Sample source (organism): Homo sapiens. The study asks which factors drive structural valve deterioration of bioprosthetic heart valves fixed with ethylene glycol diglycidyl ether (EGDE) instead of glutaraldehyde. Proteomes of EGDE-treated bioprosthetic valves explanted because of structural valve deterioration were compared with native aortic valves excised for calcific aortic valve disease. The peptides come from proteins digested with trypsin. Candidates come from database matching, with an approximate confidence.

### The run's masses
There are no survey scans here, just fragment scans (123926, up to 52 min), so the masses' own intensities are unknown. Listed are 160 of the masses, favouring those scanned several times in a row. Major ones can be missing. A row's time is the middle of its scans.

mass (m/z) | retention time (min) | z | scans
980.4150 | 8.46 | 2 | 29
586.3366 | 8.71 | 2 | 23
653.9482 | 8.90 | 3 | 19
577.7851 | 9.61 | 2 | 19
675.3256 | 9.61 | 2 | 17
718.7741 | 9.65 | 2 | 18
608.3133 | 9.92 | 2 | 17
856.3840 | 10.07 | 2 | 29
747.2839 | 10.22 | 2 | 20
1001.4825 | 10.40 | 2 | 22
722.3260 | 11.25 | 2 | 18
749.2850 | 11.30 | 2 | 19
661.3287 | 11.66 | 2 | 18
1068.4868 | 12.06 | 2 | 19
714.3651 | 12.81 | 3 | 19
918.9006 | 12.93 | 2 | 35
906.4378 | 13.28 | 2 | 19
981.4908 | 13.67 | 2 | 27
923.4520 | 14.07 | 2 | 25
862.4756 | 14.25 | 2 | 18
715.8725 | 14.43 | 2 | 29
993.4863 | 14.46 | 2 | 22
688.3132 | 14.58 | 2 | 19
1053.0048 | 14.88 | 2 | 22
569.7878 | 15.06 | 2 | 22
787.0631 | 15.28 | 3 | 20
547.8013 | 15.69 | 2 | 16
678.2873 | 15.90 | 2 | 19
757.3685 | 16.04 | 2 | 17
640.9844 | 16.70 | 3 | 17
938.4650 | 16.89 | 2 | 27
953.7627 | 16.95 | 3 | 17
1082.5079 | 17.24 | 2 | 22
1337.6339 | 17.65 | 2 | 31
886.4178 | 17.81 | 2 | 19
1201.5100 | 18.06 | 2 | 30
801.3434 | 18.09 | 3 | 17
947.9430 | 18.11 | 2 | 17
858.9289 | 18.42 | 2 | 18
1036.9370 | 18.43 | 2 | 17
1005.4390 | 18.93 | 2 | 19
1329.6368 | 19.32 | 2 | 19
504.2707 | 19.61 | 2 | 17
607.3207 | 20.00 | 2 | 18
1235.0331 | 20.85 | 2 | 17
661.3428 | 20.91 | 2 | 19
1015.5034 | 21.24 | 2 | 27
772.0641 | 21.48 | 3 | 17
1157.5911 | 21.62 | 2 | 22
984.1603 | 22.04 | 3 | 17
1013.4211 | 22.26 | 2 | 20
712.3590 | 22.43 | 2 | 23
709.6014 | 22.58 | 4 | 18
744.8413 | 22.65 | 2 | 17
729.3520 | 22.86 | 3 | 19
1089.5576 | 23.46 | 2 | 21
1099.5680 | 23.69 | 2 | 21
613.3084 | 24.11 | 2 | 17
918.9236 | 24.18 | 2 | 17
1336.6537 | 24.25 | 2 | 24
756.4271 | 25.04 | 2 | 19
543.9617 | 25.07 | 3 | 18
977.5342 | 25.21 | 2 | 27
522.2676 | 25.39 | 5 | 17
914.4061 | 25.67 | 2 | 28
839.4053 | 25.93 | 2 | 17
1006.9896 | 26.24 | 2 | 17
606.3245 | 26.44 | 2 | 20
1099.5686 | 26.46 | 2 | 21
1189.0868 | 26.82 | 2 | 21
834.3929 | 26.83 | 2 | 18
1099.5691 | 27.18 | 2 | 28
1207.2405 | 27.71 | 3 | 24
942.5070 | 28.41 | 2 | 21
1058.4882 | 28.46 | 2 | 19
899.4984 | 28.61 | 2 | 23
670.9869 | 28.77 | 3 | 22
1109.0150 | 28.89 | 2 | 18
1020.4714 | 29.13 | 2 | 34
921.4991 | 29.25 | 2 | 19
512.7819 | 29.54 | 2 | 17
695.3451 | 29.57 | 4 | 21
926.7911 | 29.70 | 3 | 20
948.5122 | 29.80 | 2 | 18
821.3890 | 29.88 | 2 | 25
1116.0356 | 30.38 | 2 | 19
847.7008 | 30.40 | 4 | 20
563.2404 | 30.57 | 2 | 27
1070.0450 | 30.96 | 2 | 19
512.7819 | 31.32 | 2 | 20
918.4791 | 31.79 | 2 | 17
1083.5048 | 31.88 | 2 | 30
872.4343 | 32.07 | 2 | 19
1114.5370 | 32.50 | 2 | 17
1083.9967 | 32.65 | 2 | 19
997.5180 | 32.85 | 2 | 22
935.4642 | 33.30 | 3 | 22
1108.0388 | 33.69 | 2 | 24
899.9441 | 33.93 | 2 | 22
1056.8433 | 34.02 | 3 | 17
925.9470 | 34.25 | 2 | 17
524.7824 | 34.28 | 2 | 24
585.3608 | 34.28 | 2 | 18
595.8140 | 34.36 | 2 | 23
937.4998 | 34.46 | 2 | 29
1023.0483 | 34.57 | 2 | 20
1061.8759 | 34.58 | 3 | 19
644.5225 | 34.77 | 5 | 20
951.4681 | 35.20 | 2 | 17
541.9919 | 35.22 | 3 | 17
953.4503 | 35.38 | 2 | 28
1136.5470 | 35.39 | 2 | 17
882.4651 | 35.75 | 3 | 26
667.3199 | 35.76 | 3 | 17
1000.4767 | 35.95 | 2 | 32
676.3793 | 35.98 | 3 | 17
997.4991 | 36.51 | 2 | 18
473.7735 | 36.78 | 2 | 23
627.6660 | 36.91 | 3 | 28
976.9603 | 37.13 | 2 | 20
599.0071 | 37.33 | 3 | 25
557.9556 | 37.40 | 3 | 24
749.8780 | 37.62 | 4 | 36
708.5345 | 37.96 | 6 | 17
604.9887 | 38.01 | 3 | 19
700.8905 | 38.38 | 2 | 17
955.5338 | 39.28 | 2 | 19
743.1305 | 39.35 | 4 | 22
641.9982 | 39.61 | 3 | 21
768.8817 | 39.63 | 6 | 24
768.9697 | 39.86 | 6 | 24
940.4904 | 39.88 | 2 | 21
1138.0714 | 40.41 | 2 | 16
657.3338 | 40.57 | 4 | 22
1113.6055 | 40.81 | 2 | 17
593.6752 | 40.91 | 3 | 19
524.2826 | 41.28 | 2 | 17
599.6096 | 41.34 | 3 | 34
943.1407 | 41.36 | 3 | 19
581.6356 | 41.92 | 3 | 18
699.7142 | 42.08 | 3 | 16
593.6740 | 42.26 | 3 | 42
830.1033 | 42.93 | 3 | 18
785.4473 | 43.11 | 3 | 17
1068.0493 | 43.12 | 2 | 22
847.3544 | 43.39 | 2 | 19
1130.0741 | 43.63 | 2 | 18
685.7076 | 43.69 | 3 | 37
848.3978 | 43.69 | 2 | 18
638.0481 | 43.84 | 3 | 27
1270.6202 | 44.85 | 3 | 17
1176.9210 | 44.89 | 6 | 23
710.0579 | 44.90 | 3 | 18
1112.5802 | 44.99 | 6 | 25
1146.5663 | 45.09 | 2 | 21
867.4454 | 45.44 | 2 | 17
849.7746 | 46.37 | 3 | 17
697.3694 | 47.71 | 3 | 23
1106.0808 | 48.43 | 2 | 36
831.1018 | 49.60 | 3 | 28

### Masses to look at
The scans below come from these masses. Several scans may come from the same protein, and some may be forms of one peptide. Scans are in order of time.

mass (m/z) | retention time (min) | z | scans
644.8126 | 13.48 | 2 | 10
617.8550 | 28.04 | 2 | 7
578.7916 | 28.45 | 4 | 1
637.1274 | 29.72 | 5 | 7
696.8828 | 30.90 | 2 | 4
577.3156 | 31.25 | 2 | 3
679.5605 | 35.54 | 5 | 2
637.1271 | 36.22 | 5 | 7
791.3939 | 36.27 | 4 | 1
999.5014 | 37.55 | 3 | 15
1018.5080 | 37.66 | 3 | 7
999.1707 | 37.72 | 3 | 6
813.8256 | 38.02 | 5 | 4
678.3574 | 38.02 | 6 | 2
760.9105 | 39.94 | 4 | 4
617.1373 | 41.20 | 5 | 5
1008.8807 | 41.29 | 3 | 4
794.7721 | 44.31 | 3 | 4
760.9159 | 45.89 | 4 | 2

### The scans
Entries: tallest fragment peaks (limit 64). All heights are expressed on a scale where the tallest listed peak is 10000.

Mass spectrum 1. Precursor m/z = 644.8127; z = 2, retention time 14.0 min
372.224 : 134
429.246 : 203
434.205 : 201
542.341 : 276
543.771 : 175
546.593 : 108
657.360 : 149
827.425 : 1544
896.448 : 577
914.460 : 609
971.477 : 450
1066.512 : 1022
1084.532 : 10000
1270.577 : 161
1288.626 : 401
Match: DKMSSPPSSPQK
Assignment confidence: 90%
Protein: Fibronectin type-III domain-containing protein 3A (FNDC3A, Q9Y2H6)
Assignments: [(372.224, "y3+"), (827.425, "y8+"), (896.448, "y9-H2O+"), (914.460, "y9+"), (1288.626, "precursor+")]

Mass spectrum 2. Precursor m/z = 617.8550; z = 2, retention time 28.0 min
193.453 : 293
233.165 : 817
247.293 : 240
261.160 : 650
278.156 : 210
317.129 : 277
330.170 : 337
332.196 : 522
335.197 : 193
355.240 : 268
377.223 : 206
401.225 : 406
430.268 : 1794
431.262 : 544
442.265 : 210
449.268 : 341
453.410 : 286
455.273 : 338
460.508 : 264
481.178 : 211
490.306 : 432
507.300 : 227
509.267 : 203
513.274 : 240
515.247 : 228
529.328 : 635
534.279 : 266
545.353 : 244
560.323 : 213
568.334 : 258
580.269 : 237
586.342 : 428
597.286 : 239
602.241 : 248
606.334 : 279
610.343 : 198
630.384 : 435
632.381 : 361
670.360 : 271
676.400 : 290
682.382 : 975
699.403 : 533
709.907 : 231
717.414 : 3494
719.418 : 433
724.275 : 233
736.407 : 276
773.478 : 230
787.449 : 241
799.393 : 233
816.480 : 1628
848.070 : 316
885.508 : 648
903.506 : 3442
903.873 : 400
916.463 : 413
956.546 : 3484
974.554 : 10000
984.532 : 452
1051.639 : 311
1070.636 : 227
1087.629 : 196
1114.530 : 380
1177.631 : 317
Match: FLASVSTVLT[-18.0106]SK
Assignment confidence: 50%
Alternative assignments: FLASVSTVLTS[-18.0106]K, probability 30%
The site of the modification is ambiguous.
Protein: Hemoglobin subunit alpha (HBA1, P69905) (or a close relative), if the peptide is right
Assignments under the best match: [(233.165, "a2+"), (261.160, "b2+"), (332.196, "b3+"), (401.225, "b4-H2O+"), (430.268, "y4+"), (529.328, "y5+"), (630.384, "y6+"), (699.403, "y7-H2O+"), (717.414, "y7+"), (787.449, "b8-H2O+"), (816.480, "y8+"), (885.508, "y9-H2O+"), (903.506, "y9+"), (956.546, "y10-H2O+"), (974.554, "y10+"), (1087.629, "y11+")]

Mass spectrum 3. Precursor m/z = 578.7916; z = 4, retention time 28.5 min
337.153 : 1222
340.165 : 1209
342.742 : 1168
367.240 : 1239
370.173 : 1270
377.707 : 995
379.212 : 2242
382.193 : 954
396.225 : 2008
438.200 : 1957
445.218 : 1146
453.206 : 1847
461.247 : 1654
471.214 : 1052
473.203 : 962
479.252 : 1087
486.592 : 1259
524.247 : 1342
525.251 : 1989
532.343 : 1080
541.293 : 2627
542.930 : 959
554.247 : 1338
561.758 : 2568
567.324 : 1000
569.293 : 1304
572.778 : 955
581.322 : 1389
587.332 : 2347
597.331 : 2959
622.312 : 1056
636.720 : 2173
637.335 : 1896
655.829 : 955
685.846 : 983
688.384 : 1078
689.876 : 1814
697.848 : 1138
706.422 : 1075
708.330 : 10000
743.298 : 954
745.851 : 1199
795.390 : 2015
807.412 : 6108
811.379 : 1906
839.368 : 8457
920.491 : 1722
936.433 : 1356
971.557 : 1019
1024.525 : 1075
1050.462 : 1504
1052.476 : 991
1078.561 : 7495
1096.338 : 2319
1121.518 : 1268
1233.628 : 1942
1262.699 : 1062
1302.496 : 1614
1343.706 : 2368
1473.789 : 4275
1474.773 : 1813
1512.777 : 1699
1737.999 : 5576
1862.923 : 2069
Match: AVAHVDDMPNALSALSDLHAHK
Assignment confidence: 90%
Protein: Hemoglobin subunit alpha (HBA1, P69905) (or a close relative)
Assignments: [(379.212, "b4+"), (396.225, "internal PNAL"), (587.332, "y11-H2O++"), (708.330, "b7+"), (807.412, "y7+"), (811.379, "a8+"), (839.368, "b8+"), (920.491, "y8+"), (936.433, "b9+"), (1050.462, "b10+"), (1078.561, "y10+"), (1121.518, "b11+"), (1262.699, "y12+"), (1473.789, "y14+")]

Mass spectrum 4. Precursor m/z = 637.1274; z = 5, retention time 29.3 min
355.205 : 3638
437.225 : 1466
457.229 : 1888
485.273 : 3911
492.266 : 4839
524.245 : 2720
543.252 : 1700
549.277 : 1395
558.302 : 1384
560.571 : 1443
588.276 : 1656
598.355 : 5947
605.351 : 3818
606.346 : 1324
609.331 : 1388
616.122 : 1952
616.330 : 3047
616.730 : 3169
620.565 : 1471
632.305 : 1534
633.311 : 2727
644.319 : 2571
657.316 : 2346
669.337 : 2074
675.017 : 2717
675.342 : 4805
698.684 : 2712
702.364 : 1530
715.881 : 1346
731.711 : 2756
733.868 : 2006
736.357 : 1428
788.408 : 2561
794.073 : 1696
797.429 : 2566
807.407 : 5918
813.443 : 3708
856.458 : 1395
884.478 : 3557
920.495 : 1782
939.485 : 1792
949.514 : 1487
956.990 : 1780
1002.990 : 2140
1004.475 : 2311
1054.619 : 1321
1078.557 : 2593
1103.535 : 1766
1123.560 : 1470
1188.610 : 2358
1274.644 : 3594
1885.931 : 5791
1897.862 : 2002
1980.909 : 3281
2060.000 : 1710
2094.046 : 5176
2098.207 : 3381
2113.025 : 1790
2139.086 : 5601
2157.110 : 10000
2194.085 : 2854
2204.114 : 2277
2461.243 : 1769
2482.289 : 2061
Match: KVADALTNAVAH[+57.0215]VDDMPNALSALSDLHAHK
Assignment confidence: 20%
Alternative assignments: KVADALTNAVAHVDDM[+57.0215]PNALSALSDLHAHK, probability 5%; KVADALTNAVAHVD[+57.0215]DMPNALSALSDLHAHK, probability 5%; KVADALTNAVAHVDD[+57.0215]MPNALSALSDLHAHK, probability 5%
The site of the modification is ambiguous.
Protein: Hemoglobin subunit alpha (HBA1, P69905) (or a close relative), if the peptide is right
Assignments under the best match: [(355.205, "y3+"), (485.273, "b5+"), (492.266, "y4+"), (598.355, "b6+"), (605.351, "y5+"), (616.330, "b12-NH3++"), (702.364, "y6-H2O+"), (807.407, "y7+"), (813.443, "b8+"), (884.478, "b9+"), (920.495, "y8+"), (1078.557, "y10+")]

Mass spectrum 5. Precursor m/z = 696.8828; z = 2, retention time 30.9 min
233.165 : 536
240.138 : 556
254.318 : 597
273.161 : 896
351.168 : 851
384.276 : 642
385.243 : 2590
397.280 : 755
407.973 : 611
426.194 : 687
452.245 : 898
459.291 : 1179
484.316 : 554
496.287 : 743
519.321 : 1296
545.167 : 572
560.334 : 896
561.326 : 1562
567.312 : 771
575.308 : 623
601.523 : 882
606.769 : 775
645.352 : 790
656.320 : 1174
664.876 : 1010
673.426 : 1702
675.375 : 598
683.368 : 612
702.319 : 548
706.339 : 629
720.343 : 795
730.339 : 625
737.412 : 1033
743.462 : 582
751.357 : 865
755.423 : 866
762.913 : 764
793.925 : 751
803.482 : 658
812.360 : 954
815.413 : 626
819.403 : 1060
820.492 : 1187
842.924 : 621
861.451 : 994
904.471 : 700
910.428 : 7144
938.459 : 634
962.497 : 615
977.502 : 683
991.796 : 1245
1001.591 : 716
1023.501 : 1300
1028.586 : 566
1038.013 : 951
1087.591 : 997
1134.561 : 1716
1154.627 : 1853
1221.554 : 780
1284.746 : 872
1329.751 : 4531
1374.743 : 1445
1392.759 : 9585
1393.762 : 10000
Match: [-17.0265]-QKEGFFLTAQLK
Assignment confidence: 90%
Protein: Thrombospondin-2 (THBS2, P35442)
Assignments: [(240.138, "b2+"), (351.168, "b3-H2O+"), (426.194, "b4+"), (459.291, "y4+"), (560.334, "y5+"), (673.426, "y6+"), (702.319, "b6-H2O+"), (720.343, "b6+"), (803.482, "y7-NH3+"), (815.413, "b7-H2O+"), (820.492, "y7+"), (1392.759, "precursor+"), (1393.762, "precursor+ iso1")]

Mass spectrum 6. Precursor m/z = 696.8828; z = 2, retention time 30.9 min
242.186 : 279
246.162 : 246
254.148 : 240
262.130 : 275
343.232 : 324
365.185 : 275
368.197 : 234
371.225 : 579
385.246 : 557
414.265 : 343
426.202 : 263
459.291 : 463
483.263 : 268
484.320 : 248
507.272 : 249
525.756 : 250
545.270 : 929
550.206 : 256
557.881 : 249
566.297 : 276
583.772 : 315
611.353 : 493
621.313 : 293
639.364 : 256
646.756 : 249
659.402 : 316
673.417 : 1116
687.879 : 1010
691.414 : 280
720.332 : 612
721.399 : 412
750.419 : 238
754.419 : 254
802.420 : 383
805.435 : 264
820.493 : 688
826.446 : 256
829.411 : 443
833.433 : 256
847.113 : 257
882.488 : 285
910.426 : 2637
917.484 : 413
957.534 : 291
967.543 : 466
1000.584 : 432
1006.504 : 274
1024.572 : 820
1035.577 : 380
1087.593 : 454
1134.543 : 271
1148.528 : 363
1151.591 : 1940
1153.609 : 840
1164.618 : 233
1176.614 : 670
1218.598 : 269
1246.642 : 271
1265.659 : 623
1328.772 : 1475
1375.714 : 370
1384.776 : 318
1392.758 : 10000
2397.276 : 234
The same precursor as scan 5 and at about the same time. A modification may sit on another residue here, which would move the fragments between the two sites. Shared peaks include scan 5's b4+, b6+, y4+, y6+ and y7+.
Match: Q[-17.0265]KEGFFLTAQLK
Assignment confidence: 75%
Alternative assignments: KLSFYYLIM[+15.9949]AK, probability 10%
Another sequence also explains some of the peaks.
Protein: Thrombospondin-2 (THBS2, P35442), if the peptide is right
Assignments under the best match: [(242.186, "y2-H2O+"), (371.225, "y3-NH3+"), (426.202, "b4+"), (459.291, "y4+"), (673.417, "y6+"), (687.879, "precursor-H2O++"), (720.332, "b6+"), (820.493, "y7+"), (833.433, "b7+"), (967.543, "y8+"), (1024.572, "y9+"), (1153.609, "y10+"), (1246.642, "b11+")]

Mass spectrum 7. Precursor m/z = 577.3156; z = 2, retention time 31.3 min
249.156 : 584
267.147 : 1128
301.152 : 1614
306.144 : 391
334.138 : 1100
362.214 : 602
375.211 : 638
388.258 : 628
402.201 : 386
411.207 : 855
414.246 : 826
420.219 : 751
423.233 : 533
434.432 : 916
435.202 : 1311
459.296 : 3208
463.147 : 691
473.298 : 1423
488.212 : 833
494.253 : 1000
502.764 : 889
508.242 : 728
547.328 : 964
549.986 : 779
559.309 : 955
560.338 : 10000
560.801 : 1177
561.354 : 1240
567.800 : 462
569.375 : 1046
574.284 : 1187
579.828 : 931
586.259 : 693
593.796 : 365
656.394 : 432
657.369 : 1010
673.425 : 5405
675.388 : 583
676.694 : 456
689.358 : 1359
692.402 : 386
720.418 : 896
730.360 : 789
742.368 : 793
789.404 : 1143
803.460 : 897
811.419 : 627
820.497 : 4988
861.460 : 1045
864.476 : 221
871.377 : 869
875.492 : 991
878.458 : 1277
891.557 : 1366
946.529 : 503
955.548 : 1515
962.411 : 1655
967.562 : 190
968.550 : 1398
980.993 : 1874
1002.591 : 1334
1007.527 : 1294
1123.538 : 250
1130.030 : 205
Relative to scan 5, this peptide measures about 239.13 Da lighter. Shared peaks include that scan's y4+, y5+, y6+ and y7+.
Match: EGFFLTAQLK
Assignment confidence: 99%
Protein: Thrombospondin-2 (THBS2, P35442)
Assignments: [(301.152, "internal TAQ"), (306.144, "a3+"), (334.138, "b3+"), (388.258, "y3+"), (459.296, "y4+"), (560.338, "y5+"), (656.394, "y6-NH3+"), (673.425, "y6+"), (803.460, "y7-NH3+"), (820.497, "y7+"), (967.562, "y8+"), (1007.527, "b9+")]

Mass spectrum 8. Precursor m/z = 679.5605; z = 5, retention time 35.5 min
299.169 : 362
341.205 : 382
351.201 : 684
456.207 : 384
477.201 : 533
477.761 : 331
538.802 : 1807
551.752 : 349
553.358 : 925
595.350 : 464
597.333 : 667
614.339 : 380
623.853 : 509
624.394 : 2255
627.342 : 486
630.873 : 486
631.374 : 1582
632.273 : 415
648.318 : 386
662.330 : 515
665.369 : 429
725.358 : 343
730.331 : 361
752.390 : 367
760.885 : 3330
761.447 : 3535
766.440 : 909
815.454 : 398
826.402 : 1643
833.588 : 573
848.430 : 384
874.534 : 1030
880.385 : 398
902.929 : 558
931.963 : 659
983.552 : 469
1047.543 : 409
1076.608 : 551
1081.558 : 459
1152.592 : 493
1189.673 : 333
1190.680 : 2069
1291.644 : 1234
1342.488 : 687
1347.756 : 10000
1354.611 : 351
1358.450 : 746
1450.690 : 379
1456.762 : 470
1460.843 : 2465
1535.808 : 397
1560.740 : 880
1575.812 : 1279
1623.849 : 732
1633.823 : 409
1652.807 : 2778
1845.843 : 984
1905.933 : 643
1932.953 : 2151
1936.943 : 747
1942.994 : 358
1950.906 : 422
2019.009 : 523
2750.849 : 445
Match: KVADALTNAVAHVDDMPNALSALSDLHAHKLR
Assignment confidence: 90%
Protein: Hemoglobin subunit alpha (HBA1, P69905) (or a close relative)
Assignments: [(299.169, "internal NAL"), (341.205, "b7-H2O++"), (538.802, "y9++"), (553.358, "y4+"), (595.350, "y10++"), (624.394, "y5+"), (630.873, "y11++"), (665.369, "y12-H2O++"), (752.390, "b15-NH3++"), (760.885, "b15++"), (761.447, "y6+"), (766.440, "y14++"), (826.402, "b16++"), (874.534, "y7+"), (931.963, "b18++"), (983.552, "b10+"), (1076.608, "y9+"), (1189.673, "y10+"), (1347.756, "y12+"), (1460.843, "y13+"), (1633.823, "b16-H2O+")]

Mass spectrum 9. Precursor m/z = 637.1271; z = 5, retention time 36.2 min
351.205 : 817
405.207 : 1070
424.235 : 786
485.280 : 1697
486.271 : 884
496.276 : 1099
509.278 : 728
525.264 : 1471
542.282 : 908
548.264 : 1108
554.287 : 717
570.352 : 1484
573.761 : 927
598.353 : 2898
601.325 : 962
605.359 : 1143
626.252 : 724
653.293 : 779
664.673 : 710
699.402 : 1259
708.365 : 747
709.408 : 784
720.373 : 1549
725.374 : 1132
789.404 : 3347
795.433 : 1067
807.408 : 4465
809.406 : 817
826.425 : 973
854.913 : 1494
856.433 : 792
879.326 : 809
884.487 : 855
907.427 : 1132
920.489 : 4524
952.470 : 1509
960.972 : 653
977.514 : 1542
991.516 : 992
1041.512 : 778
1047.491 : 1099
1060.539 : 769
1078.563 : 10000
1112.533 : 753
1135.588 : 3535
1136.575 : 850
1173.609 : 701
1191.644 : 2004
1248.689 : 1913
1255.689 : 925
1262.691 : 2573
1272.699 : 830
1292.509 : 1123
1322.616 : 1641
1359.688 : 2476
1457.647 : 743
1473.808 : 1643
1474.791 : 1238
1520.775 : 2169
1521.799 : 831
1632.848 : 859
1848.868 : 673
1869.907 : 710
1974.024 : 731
Match: KVADALTNAVAH[+57.0215]VDDMPNALSALSDLHAHK
Assignment confidence: 15%
Alternative assignments: KVADALTNAVAHVDDM[+57.0215]PNALSALSDLHAHK, probability 10%; KVADALTNAVAHVD[+57.0215]DMPNALSALSDLHAHK, probability 5%; KVADALTNAVAHVDD[+57.0215]MPNALSALSDLHAHK, probability 5%
The site of the modification is ambiguous.
Protein: Hemoglobin subunit alpha (HBA1, P69905) (or a close relative), if the peptide is right
Assignments under the best match: [(485.280, "b5+"), (496.276, "y9++"), (598.353, "b6+"), (605.359, "y5+"), (699.402, "b7+"), (720.373, "y6+"), (789.404, "b15++"), (795.433, "b8-H2O+"), (807.408, "y7+"), (854.913, "b16++"), (884.487, "b9+"), (920.489, "y8+"), (991.516, "y9+"), (1060.539, "y10-H2O+"), (1078.563, "y10+"), (1191.644, "y11+"), (1248.689, "b12+"), (1262.691, "y12+"), (1359.688, "y13-NH3+"), (1473.808, "y14+")]

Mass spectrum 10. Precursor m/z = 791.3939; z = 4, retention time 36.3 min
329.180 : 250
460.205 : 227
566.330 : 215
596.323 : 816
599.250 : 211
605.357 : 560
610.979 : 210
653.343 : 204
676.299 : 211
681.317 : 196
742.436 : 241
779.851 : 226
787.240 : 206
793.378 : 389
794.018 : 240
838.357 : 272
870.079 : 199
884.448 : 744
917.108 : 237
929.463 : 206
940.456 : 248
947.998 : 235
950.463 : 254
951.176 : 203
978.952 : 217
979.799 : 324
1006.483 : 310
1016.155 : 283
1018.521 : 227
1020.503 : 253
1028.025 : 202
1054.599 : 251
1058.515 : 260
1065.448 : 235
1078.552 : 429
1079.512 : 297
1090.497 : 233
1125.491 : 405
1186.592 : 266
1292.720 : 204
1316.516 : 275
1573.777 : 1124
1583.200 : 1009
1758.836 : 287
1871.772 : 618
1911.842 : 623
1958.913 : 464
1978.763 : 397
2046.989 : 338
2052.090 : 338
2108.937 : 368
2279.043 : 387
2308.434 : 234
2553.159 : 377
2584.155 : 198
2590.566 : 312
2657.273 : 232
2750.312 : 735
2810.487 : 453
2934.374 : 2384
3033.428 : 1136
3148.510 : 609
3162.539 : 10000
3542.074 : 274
Match: KVADALTNAVAHVDDM[+15.9949]PNALSALSDLHAHK plus a sodium ion in place of a proton (+21.982 Da), site not determined
Assignment confidence: 25%
Alternative assignments: KVADALTNAVAHVDDMP[+15.9949]NALSALSDLHAHK and a sodium ion in place of a proton (+21.982 Da), position not fixed by the fragments, probability 5%
The site of the modification is ambiguous.
Protein: Hemoglobin subunit alpha (HBA1, P69905) (or a close relative), if the peptide is right
Assignments under the best match: [(596.323, "b12++"), (605.357, "y5+"), (917.108, "y26+++"), (1054.599, "b11+"), (1078.552, "y10+"), (1090.497, "y20++"), (2108.937, "y19+"), (2279.043, "y21+"), (3162.539, "precursor+")]

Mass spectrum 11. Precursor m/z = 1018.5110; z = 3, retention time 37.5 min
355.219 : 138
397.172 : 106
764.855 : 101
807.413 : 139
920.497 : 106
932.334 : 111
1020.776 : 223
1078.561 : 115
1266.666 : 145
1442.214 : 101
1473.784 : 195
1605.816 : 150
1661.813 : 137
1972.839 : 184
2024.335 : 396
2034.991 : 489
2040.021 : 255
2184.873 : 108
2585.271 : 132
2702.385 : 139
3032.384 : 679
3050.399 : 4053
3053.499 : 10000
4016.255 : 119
Match: VAD[+57.0215]ALTNAVAHVDDMPNALSALSDLHAHK
Assignment confidence: 10%
Alternative assignments: VADALTNAVAH[+57.0215]VDDMPNALSALSDLHAHK, probability 10%; [+57.0215]-VADALTNAVAHVDDMPNALSALSDLHAHK, probability 5%
The site of the modification is ambiguous.
Protein: Hemoglobin subunit alpha (HBA1, P69905) (or a close relative), if the peptide is right
Assignments under the best match: [(807.413, "y7+"), (920.497, "y8+"), (1078.561, "y10+"), (1442.214, "y27++"), (1473.784, "y14+"), (3053.499, "precursor+")]

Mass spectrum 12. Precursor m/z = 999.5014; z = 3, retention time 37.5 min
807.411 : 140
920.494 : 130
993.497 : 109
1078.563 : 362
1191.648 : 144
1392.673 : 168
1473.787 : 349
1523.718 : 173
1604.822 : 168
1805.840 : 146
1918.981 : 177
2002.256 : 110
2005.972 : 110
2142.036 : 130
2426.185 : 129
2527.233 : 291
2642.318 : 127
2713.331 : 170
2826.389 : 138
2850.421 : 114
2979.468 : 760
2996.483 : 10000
Relative to scan 3, this peptide measures about 684.35 Da heavier. Shared peaks include that scan's y7+, y8+, y10+ and y14+. Shifted by that mass: that scan's b7+ to 1392.673 (b14+ here), b8+ to 1523.718 (b15+ here), b11+ to 1805.840 (b18+ here).
Match: VADALTNAVAHVDDMPNALSALSDLHAHK
Assignment confidence: 99%
Protein: Hemoglobin subunit alpha (HBA1, P69905) (or a close relative)
Assignments: [(807.411, "y7+"), (920.494, "y8+"), (993.497, "precursor-H2O+++"), (1078.563, "y10+"), (1191.648, "y11+"), (1392.673, "b14+"), (1473.787, "y14+"), (1523.718, "b15+"), (1604.822, "y15+"), (1805.840, "b18+"), (2005.972, "b20+"), (2142.036, "y20+"), (2426.185, "y23+"), (2527.233, "y24+"), (2713.331, "b27+"), (2826.389, "y27+"), (2996.483, "precursor+")]

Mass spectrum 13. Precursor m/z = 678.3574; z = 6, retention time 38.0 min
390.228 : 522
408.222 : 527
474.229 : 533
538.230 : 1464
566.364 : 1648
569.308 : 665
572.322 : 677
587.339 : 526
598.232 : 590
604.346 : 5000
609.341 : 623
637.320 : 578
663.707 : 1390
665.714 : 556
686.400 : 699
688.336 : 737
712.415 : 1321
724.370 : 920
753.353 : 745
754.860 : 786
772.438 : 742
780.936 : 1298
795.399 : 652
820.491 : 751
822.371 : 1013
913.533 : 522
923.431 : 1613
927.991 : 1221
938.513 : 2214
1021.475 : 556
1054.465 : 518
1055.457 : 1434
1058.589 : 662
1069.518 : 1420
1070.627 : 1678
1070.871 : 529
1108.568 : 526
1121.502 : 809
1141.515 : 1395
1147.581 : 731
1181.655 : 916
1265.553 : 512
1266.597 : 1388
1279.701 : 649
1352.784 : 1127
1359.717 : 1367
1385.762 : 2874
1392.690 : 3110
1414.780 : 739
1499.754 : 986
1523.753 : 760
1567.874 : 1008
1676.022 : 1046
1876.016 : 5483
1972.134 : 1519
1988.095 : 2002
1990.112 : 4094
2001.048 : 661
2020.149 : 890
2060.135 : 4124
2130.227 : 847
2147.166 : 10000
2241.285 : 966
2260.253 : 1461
Against scan 12, this peptide measures about 1068.62 Da heavier. The peaks in common include that scan's b14+. Shifted by that mass: scan 12's y7+ to 1876.016 (y16+ here), y10+ to 2147.166 (y19+ here), y11+ to 2260.253 (y20+ here).
Match: VADALTNAVAHVDDMPNALSALSDLHAHKLRVDPVNFK
Assignment confidence: 90%
Protein: Hemoglobin subunit alpha (HBA1, P69905) (or a close relative)
Assignments: [(408.222, "y3+"), (604.346, "y5+"), (663.707, "y17+++"), (688.336, "b14-NH3++"), (712.415, "y12++"), (753.353, "b15-H2O++"), (772.438, "y13-NH3++"), (780.936, "y13++"), (938.513, "y16++"), (1070.871, "y29+++"), (1352.784, "y11+"), (1392.690, "b14+"), (1876.016, "y16+"), (2060.135, "y18+"), (2147.166, "y19+"), (2260.253, "y20+")]

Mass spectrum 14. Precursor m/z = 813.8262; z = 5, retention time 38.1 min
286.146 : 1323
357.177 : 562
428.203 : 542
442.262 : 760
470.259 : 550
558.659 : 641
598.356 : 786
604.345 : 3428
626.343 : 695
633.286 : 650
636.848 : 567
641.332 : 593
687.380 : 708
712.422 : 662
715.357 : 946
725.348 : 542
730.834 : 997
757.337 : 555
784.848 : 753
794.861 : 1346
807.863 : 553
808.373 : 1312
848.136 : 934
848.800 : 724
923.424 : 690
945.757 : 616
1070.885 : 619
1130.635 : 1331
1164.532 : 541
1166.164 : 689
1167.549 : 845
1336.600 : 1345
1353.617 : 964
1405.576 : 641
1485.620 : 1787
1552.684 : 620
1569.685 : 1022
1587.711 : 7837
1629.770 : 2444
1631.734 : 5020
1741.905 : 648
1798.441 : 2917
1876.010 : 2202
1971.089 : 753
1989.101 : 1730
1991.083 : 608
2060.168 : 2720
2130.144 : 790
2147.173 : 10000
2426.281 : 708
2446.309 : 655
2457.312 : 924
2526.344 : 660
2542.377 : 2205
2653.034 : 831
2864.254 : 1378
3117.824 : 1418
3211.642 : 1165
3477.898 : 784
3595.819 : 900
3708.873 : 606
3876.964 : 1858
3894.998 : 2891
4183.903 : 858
Same neutral mass as scan 13, in a different charge state and at about the same time. The peaks in common include scan 13's y5+, y12++, y16+, y18+, y19+ and y29+++.
Match: VADALTNAVAHVDDMPNALSALSDLHAHKLRVDPVNFK
Assignment confidence: 90%
Protein: Hemoglobin subunit alpha (HBA1, P69905) (or a close relative)
Assignments: [(357.177, "b4+"), (470.259, "b5+"), (558.659, "y14+++"), (604.345, "y5+"), (687.380, "y18+++"), (712.422, "y12++"), (848.136, "y23+++"), (1070.885, "y29+++"), (1130.635, "y20++"), (1166.164, "y21++"), (1798.441, "y33++"), (1876.010, "y16+"), (1971.089, "y17-H2O+"), (1989.101, "y17+"), (2060.168, "y18+"), (2130.144, "y19-NH3+"), (2147.173, "y19+"), (2542.377, "y23+"), (3595.819, "y33+"), (3708.873, "y34+"), (3876.964, "y36-H2O+"), (3894.998, "y36+")]

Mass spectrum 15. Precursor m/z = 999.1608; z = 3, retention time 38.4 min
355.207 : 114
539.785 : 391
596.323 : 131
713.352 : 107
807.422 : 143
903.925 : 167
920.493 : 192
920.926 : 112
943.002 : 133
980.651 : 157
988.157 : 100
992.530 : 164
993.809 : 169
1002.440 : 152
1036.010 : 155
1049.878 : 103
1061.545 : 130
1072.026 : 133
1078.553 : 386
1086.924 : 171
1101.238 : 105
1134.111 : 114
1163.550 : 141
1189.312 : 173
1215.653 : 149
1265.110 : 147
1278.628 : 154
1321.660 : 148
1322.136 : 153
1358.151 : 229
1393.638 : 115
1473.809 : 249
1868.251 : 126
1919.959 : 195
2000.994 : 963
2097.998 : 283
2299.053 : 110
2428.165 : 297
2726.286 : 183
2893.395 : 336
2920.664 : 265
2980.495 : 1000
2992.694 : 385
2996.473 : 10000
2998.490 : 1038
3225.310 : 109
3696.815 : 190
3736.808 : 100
Match: VADALTNAVAHVDDM[+15.9949]PN[-17.0265]ALSALSDLHAHK
Assignment confidence: 15%
Alternative assignments: VADALTN[-17.0265]AVAHVDDM[+15.9949]PNALSALSDLHAHK, probability 15%
The site of the modification is ambiguous.
Protein: Hemoglobin subunit alpha (HBA1, P69905) (or a close relative), if the peptide is right
Assignments under the best match: [(355.207, "y3+"), (539.785, "y10++"), (596.323, "y11++"), (807.422, "y7+"), (920.493, "y8+"), (1061.545, "y10-NH3+"), (1078.553, "y10+")]

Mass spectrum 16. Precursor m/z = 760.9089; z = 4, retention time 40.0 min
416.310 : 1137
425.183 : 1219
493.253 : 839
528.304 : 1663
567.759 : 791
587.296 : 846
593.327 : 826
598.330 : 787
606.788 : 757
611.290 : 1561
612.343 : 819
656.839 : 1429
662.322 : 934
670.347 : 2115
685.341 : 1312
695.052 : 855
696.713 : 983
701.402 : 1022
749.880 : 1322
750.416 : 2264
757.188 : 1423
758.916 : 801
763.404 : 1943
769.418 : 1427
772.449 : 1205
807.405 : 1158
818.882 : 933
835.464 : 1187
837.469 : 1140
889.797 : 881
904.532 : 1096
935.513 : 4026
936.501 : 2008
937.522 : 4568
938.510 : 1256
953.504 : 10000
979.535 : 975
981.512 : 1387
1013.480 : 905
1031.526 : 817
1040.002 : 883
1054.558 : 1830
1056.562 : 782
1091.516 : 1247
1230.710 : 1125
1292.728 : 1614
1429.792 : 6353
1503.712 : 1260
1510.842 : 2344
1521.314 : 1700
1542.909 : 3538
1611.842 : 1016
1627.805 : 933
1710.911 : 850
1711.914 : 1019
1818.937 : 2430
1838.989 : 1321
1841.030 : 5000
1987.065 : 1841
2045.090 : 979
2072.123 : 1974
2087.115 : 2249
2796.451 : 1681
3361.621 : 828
Match: LLSHC[+57.0215]LLVTLAAHLPAEFTP[+15.9949]AVHASLDK
Assignment confidence: 40%
Protein: Hemoglobin subunit alpha (HBA1, P69905) (or a close relative), if the peptide is right
Assignments: [(611.290, "b5+"), (656.839, "y12-H2O++"), (670.347, "y6+"), (696.713, "b19+++"), (749.880, "y14++"), (769.418, "y7+"), (837.469, "b7+"), (935.513, "y9-H2O+"), (953.504, "y9+"), (1054.558, "y10+"), (1292.728, "b12+"), (1429.792, "b13+"), (1542.909, "b14+"), (1611.842, "y15+"), (1987.065, "b18+"), (2087.115, "y20-H2O+"), (2796.451, "y26-H2O+")]

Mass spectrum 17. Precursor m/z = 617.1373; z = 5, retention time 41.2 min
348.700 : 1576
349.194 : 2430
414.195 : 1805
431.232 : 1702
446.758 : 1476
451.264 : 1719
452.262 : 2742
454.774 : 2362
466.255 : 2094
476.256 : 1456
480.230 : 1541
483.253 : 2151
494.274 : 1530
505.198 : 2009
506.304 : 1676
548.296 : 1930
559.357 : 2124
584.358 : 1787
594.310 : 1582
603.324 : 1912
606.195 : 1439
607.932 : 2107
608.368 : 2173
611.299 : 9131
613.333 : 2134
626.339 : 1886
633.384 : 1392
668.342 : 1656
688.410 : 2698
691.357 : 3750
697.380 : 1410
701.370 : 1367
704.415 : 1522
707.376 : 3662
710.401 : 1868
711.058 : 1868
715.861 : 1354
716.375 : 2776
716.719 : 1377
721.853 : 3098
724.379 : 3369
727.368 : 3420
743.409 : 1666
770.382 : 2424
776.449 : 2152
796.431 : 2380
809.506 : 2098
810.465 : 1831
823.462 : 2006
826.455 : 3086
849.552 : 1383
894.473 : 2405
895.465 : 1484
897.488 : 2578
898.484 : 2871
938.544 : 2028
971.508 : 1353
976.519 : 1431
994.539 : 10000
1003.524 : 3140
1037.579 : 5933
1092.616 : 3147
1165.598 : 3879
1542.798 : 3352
Match: LLSHC[+57.0215]LLVTLAAHLPAEFTPAVH[+57.0215]ASLDK
Assignment confidence: 30%
Alternative assignments: LLSHC[+57.0215]LLVTLAAHLPAEFTPAVHASLD[+57.0215]K, probability 5%
The site of the modification is ambiguous.
Protein: Hemoglobin subunit alpha (HBA1, P69905) (or a close relative), if the peptide is right
Assignments under the best match: [(451.264, "b4+"), (548.296, "y10++"), (611.299, "b5+"), (721.853, "y13++"), (724.379, "b6+"), (727.368, "y6+"), (770.382, "y14++"), (826.455, "y7+"), (895.465, "y16++"), (897.488, "y8+"), (898.484, "y8+ iso1"), (976.519, "y9-H2O+"), (994.539, "y9+"), (1037.579, "b9+")]

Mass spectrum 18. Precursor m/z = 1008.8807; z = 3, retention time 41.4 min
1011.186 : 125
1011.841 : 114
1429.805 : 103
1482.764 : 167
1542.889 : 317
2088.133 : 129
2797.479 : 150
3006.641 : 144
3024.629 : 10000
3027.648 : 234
Match: LLSHC[+57.0215]LLVTLAAHLPAEFTPAVHASLDK
Assignment confidence: 60%
Protein: Hemoglobin subunit alpha (HBA1, P69905) (or a close relative), if the peptide is right
Assignments: [(1429.805, "b13+"), (1482.764, "y14+"), (1542.889, "b14+"), (2088.133, "b19+"), (3024.629, "precursor+")]

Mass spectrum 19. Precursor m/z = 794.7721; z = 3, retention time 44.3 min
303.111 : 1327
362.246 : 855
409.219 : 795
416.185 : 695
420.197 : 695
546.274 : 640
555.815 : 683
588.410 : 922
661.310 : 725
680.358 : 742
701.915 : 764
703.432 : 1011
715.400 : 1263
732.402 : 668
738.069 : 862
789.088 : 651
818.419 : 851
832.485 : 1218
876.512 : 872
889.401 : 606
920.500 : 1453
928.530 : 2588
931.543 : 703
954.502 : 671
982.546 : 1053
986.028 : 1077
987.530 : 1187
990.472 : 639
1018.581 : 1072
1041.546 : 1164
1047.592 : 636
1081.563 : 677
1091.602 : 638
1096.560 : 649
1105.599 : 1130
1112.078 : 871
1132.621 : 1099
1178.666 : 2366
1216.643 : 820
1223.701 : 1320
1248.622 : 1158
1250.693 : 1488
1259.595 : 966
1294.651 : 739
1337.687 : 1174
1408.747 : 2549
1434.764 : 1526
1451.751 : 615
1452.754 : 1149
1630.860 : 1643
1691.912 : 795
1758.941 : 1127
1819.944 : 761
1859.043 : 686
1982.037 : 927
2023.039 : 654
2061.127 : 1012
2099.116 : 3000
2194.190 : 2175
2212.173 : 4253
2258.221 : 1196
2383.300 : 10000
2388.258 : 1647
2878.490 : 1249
Match: GLLQNVHLVFENSVEDILSKK
Assignment confidence: 99%
Protein: Thrombospondin-2 (THBS2, P35442)
Assignments: [(362.246, "y3+"), (588.410, "y5+"), (703.432, "y6+"), (738.069, "y19+++"), (789.088, "precursor-NH3+++"), (832.485, "y7+"), (920.500, "y16-NH3++"), (931.543, "y8+"), (954.502, "b17++"), (986.028, "y17++"), (1018.581, "y9+"), (1041.546, "y18-NH3++"), (1132.621, "y10+"), (1250.693, "b11+"), (1408.747, "y12+"), (1434.764, "b13-NH3+"), (1451.751, "b13+"), (2099.116, "y18+"), (2194.190, "y19-H2O+"), (2212.173, "y19+")]

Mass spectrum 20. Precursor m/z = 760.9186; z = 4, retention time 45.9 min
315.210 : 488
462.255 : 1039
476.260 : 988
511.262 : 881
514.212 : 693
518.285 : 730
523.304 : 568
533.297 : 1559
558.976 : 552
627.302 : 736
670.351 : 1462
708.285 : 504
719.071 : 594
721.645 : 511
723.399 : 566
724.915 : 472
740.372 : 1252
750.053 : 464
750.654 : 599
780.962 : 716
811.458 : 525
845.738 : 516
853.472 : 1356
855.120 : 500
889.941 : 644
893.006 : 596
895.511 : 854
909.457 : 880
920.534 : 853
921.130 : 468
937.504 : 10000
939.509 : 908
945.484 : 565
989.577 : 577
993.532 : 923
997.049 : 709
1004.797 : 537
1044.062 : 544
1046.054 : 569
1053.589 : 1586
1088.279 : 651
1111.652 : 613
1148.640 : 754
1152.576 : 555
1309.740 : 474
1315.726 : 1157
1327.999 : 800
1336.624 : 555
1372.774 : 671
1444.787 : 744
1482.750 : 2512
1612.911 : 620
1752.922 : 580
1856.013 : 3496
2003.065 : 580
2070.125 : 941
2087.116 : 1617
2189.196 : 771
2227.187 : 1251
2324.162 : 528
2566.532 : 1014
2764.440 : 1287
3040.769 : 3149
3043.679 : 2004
Match: LLSH[+15.9949]C[+57.0215]LLVTLAAHLPAEFTPAVHASLDK
Assignment confidence: 35%
Protein: Hemoglobin subunit alpha (HBA1, P69905) (or a close relative), if the peptide is right
Assignments: [(462.255, "y4+"), (476.260, "internal PAVHA"), (511.262, "y10-NH3++"), (518.285, "b9-H2O++"), (533.297, "y5+"), (627.302, "b5+"), (670.351, "y6+"), (723.399, "b13++"), (740.372, "b6+"), (853.472, "b7+"), (937.504, "y9+"), (1053.589, "b9+"), (1148.640, "b10-H2O+"), (1482.750, "y14+"), (1856.013, "b17+"), (2003.065, "b18+")]

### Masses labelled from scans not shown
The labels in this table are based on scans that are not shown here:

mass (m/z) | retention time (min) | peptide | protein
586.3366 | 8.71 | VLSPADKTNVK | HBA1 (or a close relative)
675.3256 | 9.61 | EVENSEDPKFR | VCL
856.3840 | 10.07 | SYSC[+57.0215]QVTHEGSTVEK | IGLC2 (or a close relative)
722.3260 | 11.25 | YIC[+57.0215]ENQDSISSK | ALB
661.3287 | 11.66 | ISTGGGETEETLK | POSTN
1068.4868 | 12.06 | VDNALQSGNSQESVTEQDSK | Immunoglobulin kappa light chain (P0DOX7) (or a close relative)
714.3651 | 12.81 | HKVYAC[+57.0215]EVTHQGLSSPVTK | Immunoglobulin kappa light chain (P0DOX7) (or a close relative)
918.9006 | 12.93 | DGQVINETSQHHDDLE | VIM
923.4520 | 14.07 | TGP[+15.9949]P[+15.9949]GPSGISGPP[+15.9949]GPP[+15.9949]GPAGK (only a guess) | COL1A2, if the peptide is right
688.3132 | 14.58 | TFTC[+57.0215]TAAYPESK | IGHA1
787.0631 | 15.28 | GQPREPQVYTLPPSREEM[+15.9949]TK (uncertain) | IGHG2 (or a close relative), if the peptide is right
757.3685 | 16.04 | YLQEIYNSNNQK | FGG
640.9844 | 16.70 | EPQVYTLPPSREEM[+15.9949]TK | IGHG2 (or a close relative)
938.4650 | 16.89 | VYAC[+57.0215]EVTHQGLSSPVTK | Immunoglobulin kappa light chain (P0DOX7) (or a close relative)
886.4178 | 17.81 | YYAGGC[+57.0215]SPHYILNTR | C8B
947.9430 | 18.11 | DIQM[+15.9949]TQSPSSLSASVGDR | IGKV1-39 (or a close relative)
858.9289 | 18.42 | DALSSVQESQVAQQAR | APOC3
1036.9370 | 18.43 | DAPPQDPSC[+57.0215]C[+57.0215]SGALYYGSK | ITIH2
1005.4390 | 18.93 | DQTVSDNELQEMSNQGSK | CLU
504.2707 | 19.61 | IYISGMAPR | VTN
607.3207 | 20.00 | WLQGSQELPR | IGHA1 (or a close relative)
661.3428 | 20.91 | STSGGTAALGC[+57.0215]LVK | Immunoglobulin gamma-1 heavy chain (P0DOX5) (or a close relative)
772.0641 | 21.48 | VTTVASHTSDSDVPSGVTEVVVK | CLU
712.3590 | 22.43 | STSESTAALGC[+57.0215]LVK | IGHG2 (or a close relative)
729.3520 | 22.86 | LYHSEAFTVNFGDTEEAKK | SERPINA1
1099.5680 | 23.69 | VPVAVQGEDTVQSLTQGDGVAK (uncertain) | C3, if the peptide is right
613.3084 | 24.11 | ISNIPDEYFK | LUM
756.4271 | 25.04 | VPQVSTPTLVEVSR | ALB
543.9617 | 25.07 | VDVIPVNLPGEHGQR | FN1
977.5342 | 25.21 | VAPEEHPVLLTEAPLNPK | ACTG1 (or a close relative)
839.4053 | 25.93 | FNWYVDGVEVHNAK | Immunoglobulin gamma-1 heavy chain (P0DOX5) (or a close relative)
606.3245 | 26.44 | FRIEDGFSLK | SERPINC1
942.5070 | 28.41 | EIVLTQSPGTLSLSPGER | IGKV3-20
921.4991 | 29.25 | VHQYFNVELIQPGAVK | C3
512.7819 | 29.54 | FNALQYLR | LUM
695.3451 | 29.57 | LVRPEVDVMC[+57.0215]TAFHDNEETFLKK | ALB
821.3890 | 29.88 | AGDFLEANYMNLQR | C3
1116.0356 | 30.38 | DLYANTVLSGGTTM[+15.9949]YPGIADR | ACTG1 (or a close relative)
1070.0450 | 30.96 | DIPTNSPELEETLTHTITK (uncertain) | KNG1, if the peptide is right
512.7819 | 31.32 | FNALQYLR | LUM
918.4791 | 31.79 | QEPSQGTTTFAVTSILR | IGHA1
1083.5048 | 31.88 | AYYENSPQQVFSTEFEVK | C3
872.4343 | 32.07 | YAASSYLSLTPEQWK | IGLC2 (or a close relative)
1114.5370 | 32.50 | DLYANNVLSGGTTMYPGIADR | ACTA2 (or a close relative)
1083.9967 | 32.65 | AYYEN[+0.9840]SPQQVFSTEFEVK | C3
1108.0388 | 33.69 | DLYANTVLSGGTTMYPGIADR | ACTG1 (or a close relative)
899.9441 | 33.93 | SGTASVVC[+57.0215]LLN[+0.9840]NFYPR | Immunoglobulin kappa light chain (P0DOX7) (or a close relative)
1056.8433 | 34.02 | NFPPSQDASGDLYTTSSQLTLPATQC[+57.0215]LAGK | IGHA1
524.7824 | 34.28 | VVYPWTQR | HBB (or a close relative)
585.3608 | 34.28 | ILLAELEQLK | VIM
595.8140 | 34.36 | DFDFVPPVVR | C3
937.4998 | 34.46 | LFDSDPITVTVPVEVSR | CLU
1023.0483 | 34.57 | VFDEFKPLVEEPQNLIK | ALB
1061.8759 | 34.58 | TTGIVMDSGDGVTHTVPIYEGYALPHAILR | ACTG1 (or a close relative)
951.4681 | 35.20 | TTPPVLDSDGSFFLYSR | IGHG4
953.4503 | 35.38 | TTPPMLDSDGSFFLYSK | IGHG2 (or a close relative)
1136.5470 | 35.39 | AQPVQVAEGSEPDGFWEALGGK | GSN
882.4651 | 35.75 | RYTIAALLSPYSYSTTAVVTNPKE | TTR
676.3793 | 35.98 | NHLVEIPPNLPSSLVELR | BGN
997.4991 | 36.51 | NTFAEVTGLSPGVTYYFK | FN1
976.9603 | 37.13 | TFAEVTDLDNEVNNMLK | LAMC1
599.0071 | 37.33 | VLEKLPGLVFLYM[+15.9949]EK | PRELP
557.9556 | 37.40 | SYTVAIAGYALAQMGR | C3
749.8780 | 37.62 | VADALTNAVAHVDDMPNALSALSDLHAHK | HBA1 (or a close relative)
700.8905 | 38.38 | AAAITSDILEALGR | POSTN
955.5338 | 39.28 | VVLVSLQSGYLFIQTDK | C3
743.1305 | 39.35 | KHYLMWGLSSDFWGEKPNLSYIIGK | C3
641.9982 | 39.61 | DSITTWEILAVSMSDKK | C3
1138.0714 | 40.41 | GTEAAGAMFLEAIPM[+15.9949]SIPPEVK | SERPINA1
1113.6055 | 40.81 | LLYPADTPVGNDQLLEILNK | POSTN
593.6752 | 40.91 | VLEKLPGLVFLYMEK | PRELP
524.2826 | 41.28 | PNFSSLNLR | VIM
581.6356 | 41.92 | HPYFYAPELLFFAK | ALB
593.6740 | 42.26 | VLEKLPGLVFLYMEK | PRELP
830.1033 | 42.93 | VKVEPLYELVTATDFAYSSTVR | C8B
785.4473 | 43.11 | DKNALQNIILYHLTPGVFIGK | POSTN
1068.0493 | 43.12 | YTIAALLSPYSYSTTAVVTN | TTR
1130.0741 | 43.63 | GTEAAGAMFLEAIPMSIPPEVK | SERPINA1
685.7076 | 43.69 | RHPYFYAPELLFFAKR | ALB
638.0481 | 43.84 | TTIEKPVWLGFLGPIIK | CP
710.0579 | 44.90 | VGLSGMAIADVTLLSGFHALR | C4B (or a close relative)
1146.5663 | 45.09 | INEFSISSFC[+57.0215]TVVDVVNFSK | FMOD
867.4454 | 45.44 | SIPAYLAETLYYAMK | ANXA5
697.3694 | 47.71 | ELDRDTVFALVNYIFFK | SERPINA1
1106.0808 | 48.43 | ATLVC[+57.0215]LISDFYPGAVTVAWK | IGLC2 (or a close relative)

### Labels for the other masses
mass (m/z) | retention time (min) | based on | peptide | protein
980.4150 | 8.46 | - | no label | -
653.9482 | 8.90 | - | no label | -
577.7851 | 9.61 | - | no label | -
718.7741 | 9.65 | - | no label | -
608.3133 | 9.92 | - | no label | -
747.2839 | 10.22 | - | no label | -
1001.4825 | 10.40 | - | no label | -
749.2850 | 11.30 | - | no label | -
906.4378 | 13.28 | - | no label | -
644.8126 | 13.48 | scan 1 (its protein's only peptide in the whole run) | DKMSSPPSSPQK | FNDC3A (rests on one peptide)
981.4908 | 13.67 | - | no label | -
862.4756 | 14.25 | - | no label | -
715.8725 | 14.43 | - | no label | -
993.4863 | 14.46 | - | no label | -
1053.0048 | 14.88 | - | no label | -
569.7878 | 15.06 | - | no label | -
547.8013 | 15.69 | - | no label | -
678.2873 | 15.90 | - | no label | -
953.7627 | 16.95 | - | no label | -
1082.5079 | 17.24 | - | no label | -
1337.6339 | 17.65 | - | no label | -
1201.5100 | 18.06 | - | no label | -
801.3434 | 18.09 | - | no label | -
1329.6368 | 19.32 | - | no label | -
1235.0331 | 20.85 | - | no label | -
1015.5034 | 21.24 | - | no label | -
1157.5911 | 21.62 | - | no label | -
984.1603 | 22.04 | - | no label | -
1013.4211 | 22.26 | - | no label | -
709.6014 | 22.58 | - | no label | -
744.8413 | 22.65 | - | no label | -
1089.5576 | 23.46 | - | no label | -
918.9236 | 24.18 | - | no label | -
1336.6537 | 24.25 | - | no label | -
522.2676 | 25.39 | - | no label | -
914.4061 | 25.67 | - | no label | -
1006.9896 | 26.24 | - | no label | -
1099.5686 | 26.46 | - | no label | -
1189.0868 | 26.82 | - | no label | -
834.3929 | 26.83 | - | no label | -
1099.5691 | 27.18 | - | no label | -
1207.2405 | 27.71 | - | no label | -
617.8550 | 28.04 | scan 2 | FLASVSTVLT[-18.0106]SK (only a guess) | HBA1 (or a close relative), if the peptide is right
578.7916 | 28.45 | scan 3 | AVAHVDDMPNALSALSDLHAHK | HBA1 (or a close relative)
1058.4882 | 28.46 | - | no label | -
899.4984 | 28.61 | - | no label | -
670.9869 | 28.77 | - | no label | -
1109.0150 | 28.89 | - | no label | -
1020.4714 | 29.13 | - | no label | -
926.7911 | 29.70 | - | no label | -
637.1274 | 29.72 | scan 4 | KVADALTNAVAH[+57.0215]VDDMPNALSALSDLHAHK (only a guess) | HBA1 (or a close relative), if the peptide is right
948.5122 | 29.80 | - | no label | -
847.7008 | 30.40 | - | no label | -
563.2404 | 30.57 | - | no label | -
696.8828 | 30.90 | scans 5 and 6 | [-17.0265]-QKEGFFLTAQLK | THBS2
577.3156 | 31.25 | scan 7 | EGFFLTAQLK | THBS2
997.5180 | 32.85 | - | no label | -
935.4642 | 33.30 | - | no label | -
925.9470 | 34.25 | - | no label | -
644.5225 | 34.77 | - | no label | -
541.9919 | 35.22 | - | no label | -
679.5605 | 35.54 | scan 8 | KVADALTNAVAHVDDMPNALSALSDLHAHKLR | HBA1 (or a close relative)
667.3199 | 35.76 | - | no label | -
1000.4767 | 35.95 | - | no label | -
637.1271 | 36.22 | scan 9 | KVADALTNAVAH[+57.0215]VDDMPNALSALSDLHAHK (only a guess) | HBA1 (or a close relative), if the peptide is right
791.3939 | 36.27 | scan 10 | KVADALTNAVAHVDDM[+15.9949]PNALSALSDLHAHK with a sodium ion in place of a proton (+21.982 Da); the site is not settled (only a guess) | HBA1 (or a close relative), if the peptide is right
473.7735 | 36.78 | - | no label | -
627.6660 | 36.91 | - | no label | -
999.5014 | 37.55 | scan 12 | VADALTNAVAHVDDMPNALSALSDLHAHK | HBA1 (or a close relative)
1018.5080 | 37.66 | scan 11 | VAD[+57.0215]ALTNAVAHVDDMPNALSALSDLHAHK (only a guess) | HBA1 (or a close relative), if the peptide is right
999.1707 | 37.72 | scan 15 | VADALTNAVAHVDDM[+15.9949]PN[-17.0265]ALSALSDLHAHK (only a guess) | HBA1 (or a close relative), if the peptide is right
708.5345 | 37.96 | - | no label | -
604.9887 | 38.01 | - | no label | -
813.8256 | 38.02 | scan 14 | VADALTNAVAHVDDMPNALSALSDLHAHKLRVDPVNFK | HBA1 (or a close relative)
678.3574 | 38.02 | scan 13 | VADALTNAVAHVDDMPNALSALSDLHAHKLRVDPVNFK | HBA1 (or a close relative)
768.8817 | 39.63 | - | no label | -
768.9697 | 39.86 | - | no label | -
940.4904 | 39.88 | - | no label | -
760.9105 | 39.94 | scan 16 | LLSHC[+57.0215]LLVTLAAHLPAEFTP[+15.9949]AVHASLDK (only a guess) | HBA1 (or a close relative), if the peptide is right
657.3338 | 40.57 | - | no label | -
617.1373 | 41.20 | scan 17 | LLSHC[+57.0215]LLVTLAAHLPAEFTPAVH[+57.0215]ASLDK (only a guess) | HBA1 (or a close relative), if the peptide is right
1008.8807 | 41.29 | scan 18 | LLSHC[+57.0215]LLVTLAAHLPAEFTPAVHASLDK (uncertain) | HBA1 (or a close relative), if the peptide is right
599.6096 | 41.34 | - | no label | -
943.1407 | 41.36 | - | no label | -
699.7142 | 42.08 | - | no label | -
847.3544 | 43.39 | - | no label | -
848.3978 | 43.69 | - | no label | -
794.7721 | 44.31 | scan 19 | GLLQNVHLVFENSVEDILSKK | THBS2
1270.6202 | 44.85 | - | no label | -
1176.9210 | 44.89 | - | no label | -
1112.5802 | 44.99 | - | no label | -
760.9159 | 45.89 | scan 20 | LLSH[+15.9949]C[+57.0215]LLVTLAAHLPAEFTPAVHASLDK (only a guess) | HBA1 (or a close relative), if the peptide is right
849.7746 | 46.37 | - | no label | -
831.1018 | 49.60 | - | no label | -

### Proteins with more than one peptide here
- Scans 3, 8, 12, 13 and 14: 4 peptides of Hemoglobin subunit alpha (HBA1, P69905). These scans cover residues 62-100 of its 142 residues. Scans 2, 4, 9, 10, 11, 15, 16, 17, 18 and 20 may belong here too.
- Scans 5, 7 and 19: 3 peptides of Thrombospondin-2 (THBS2, P35442). These scans cover residues 80-91 and 204-224 of its 1172 residues. Scan 6 may belong here too.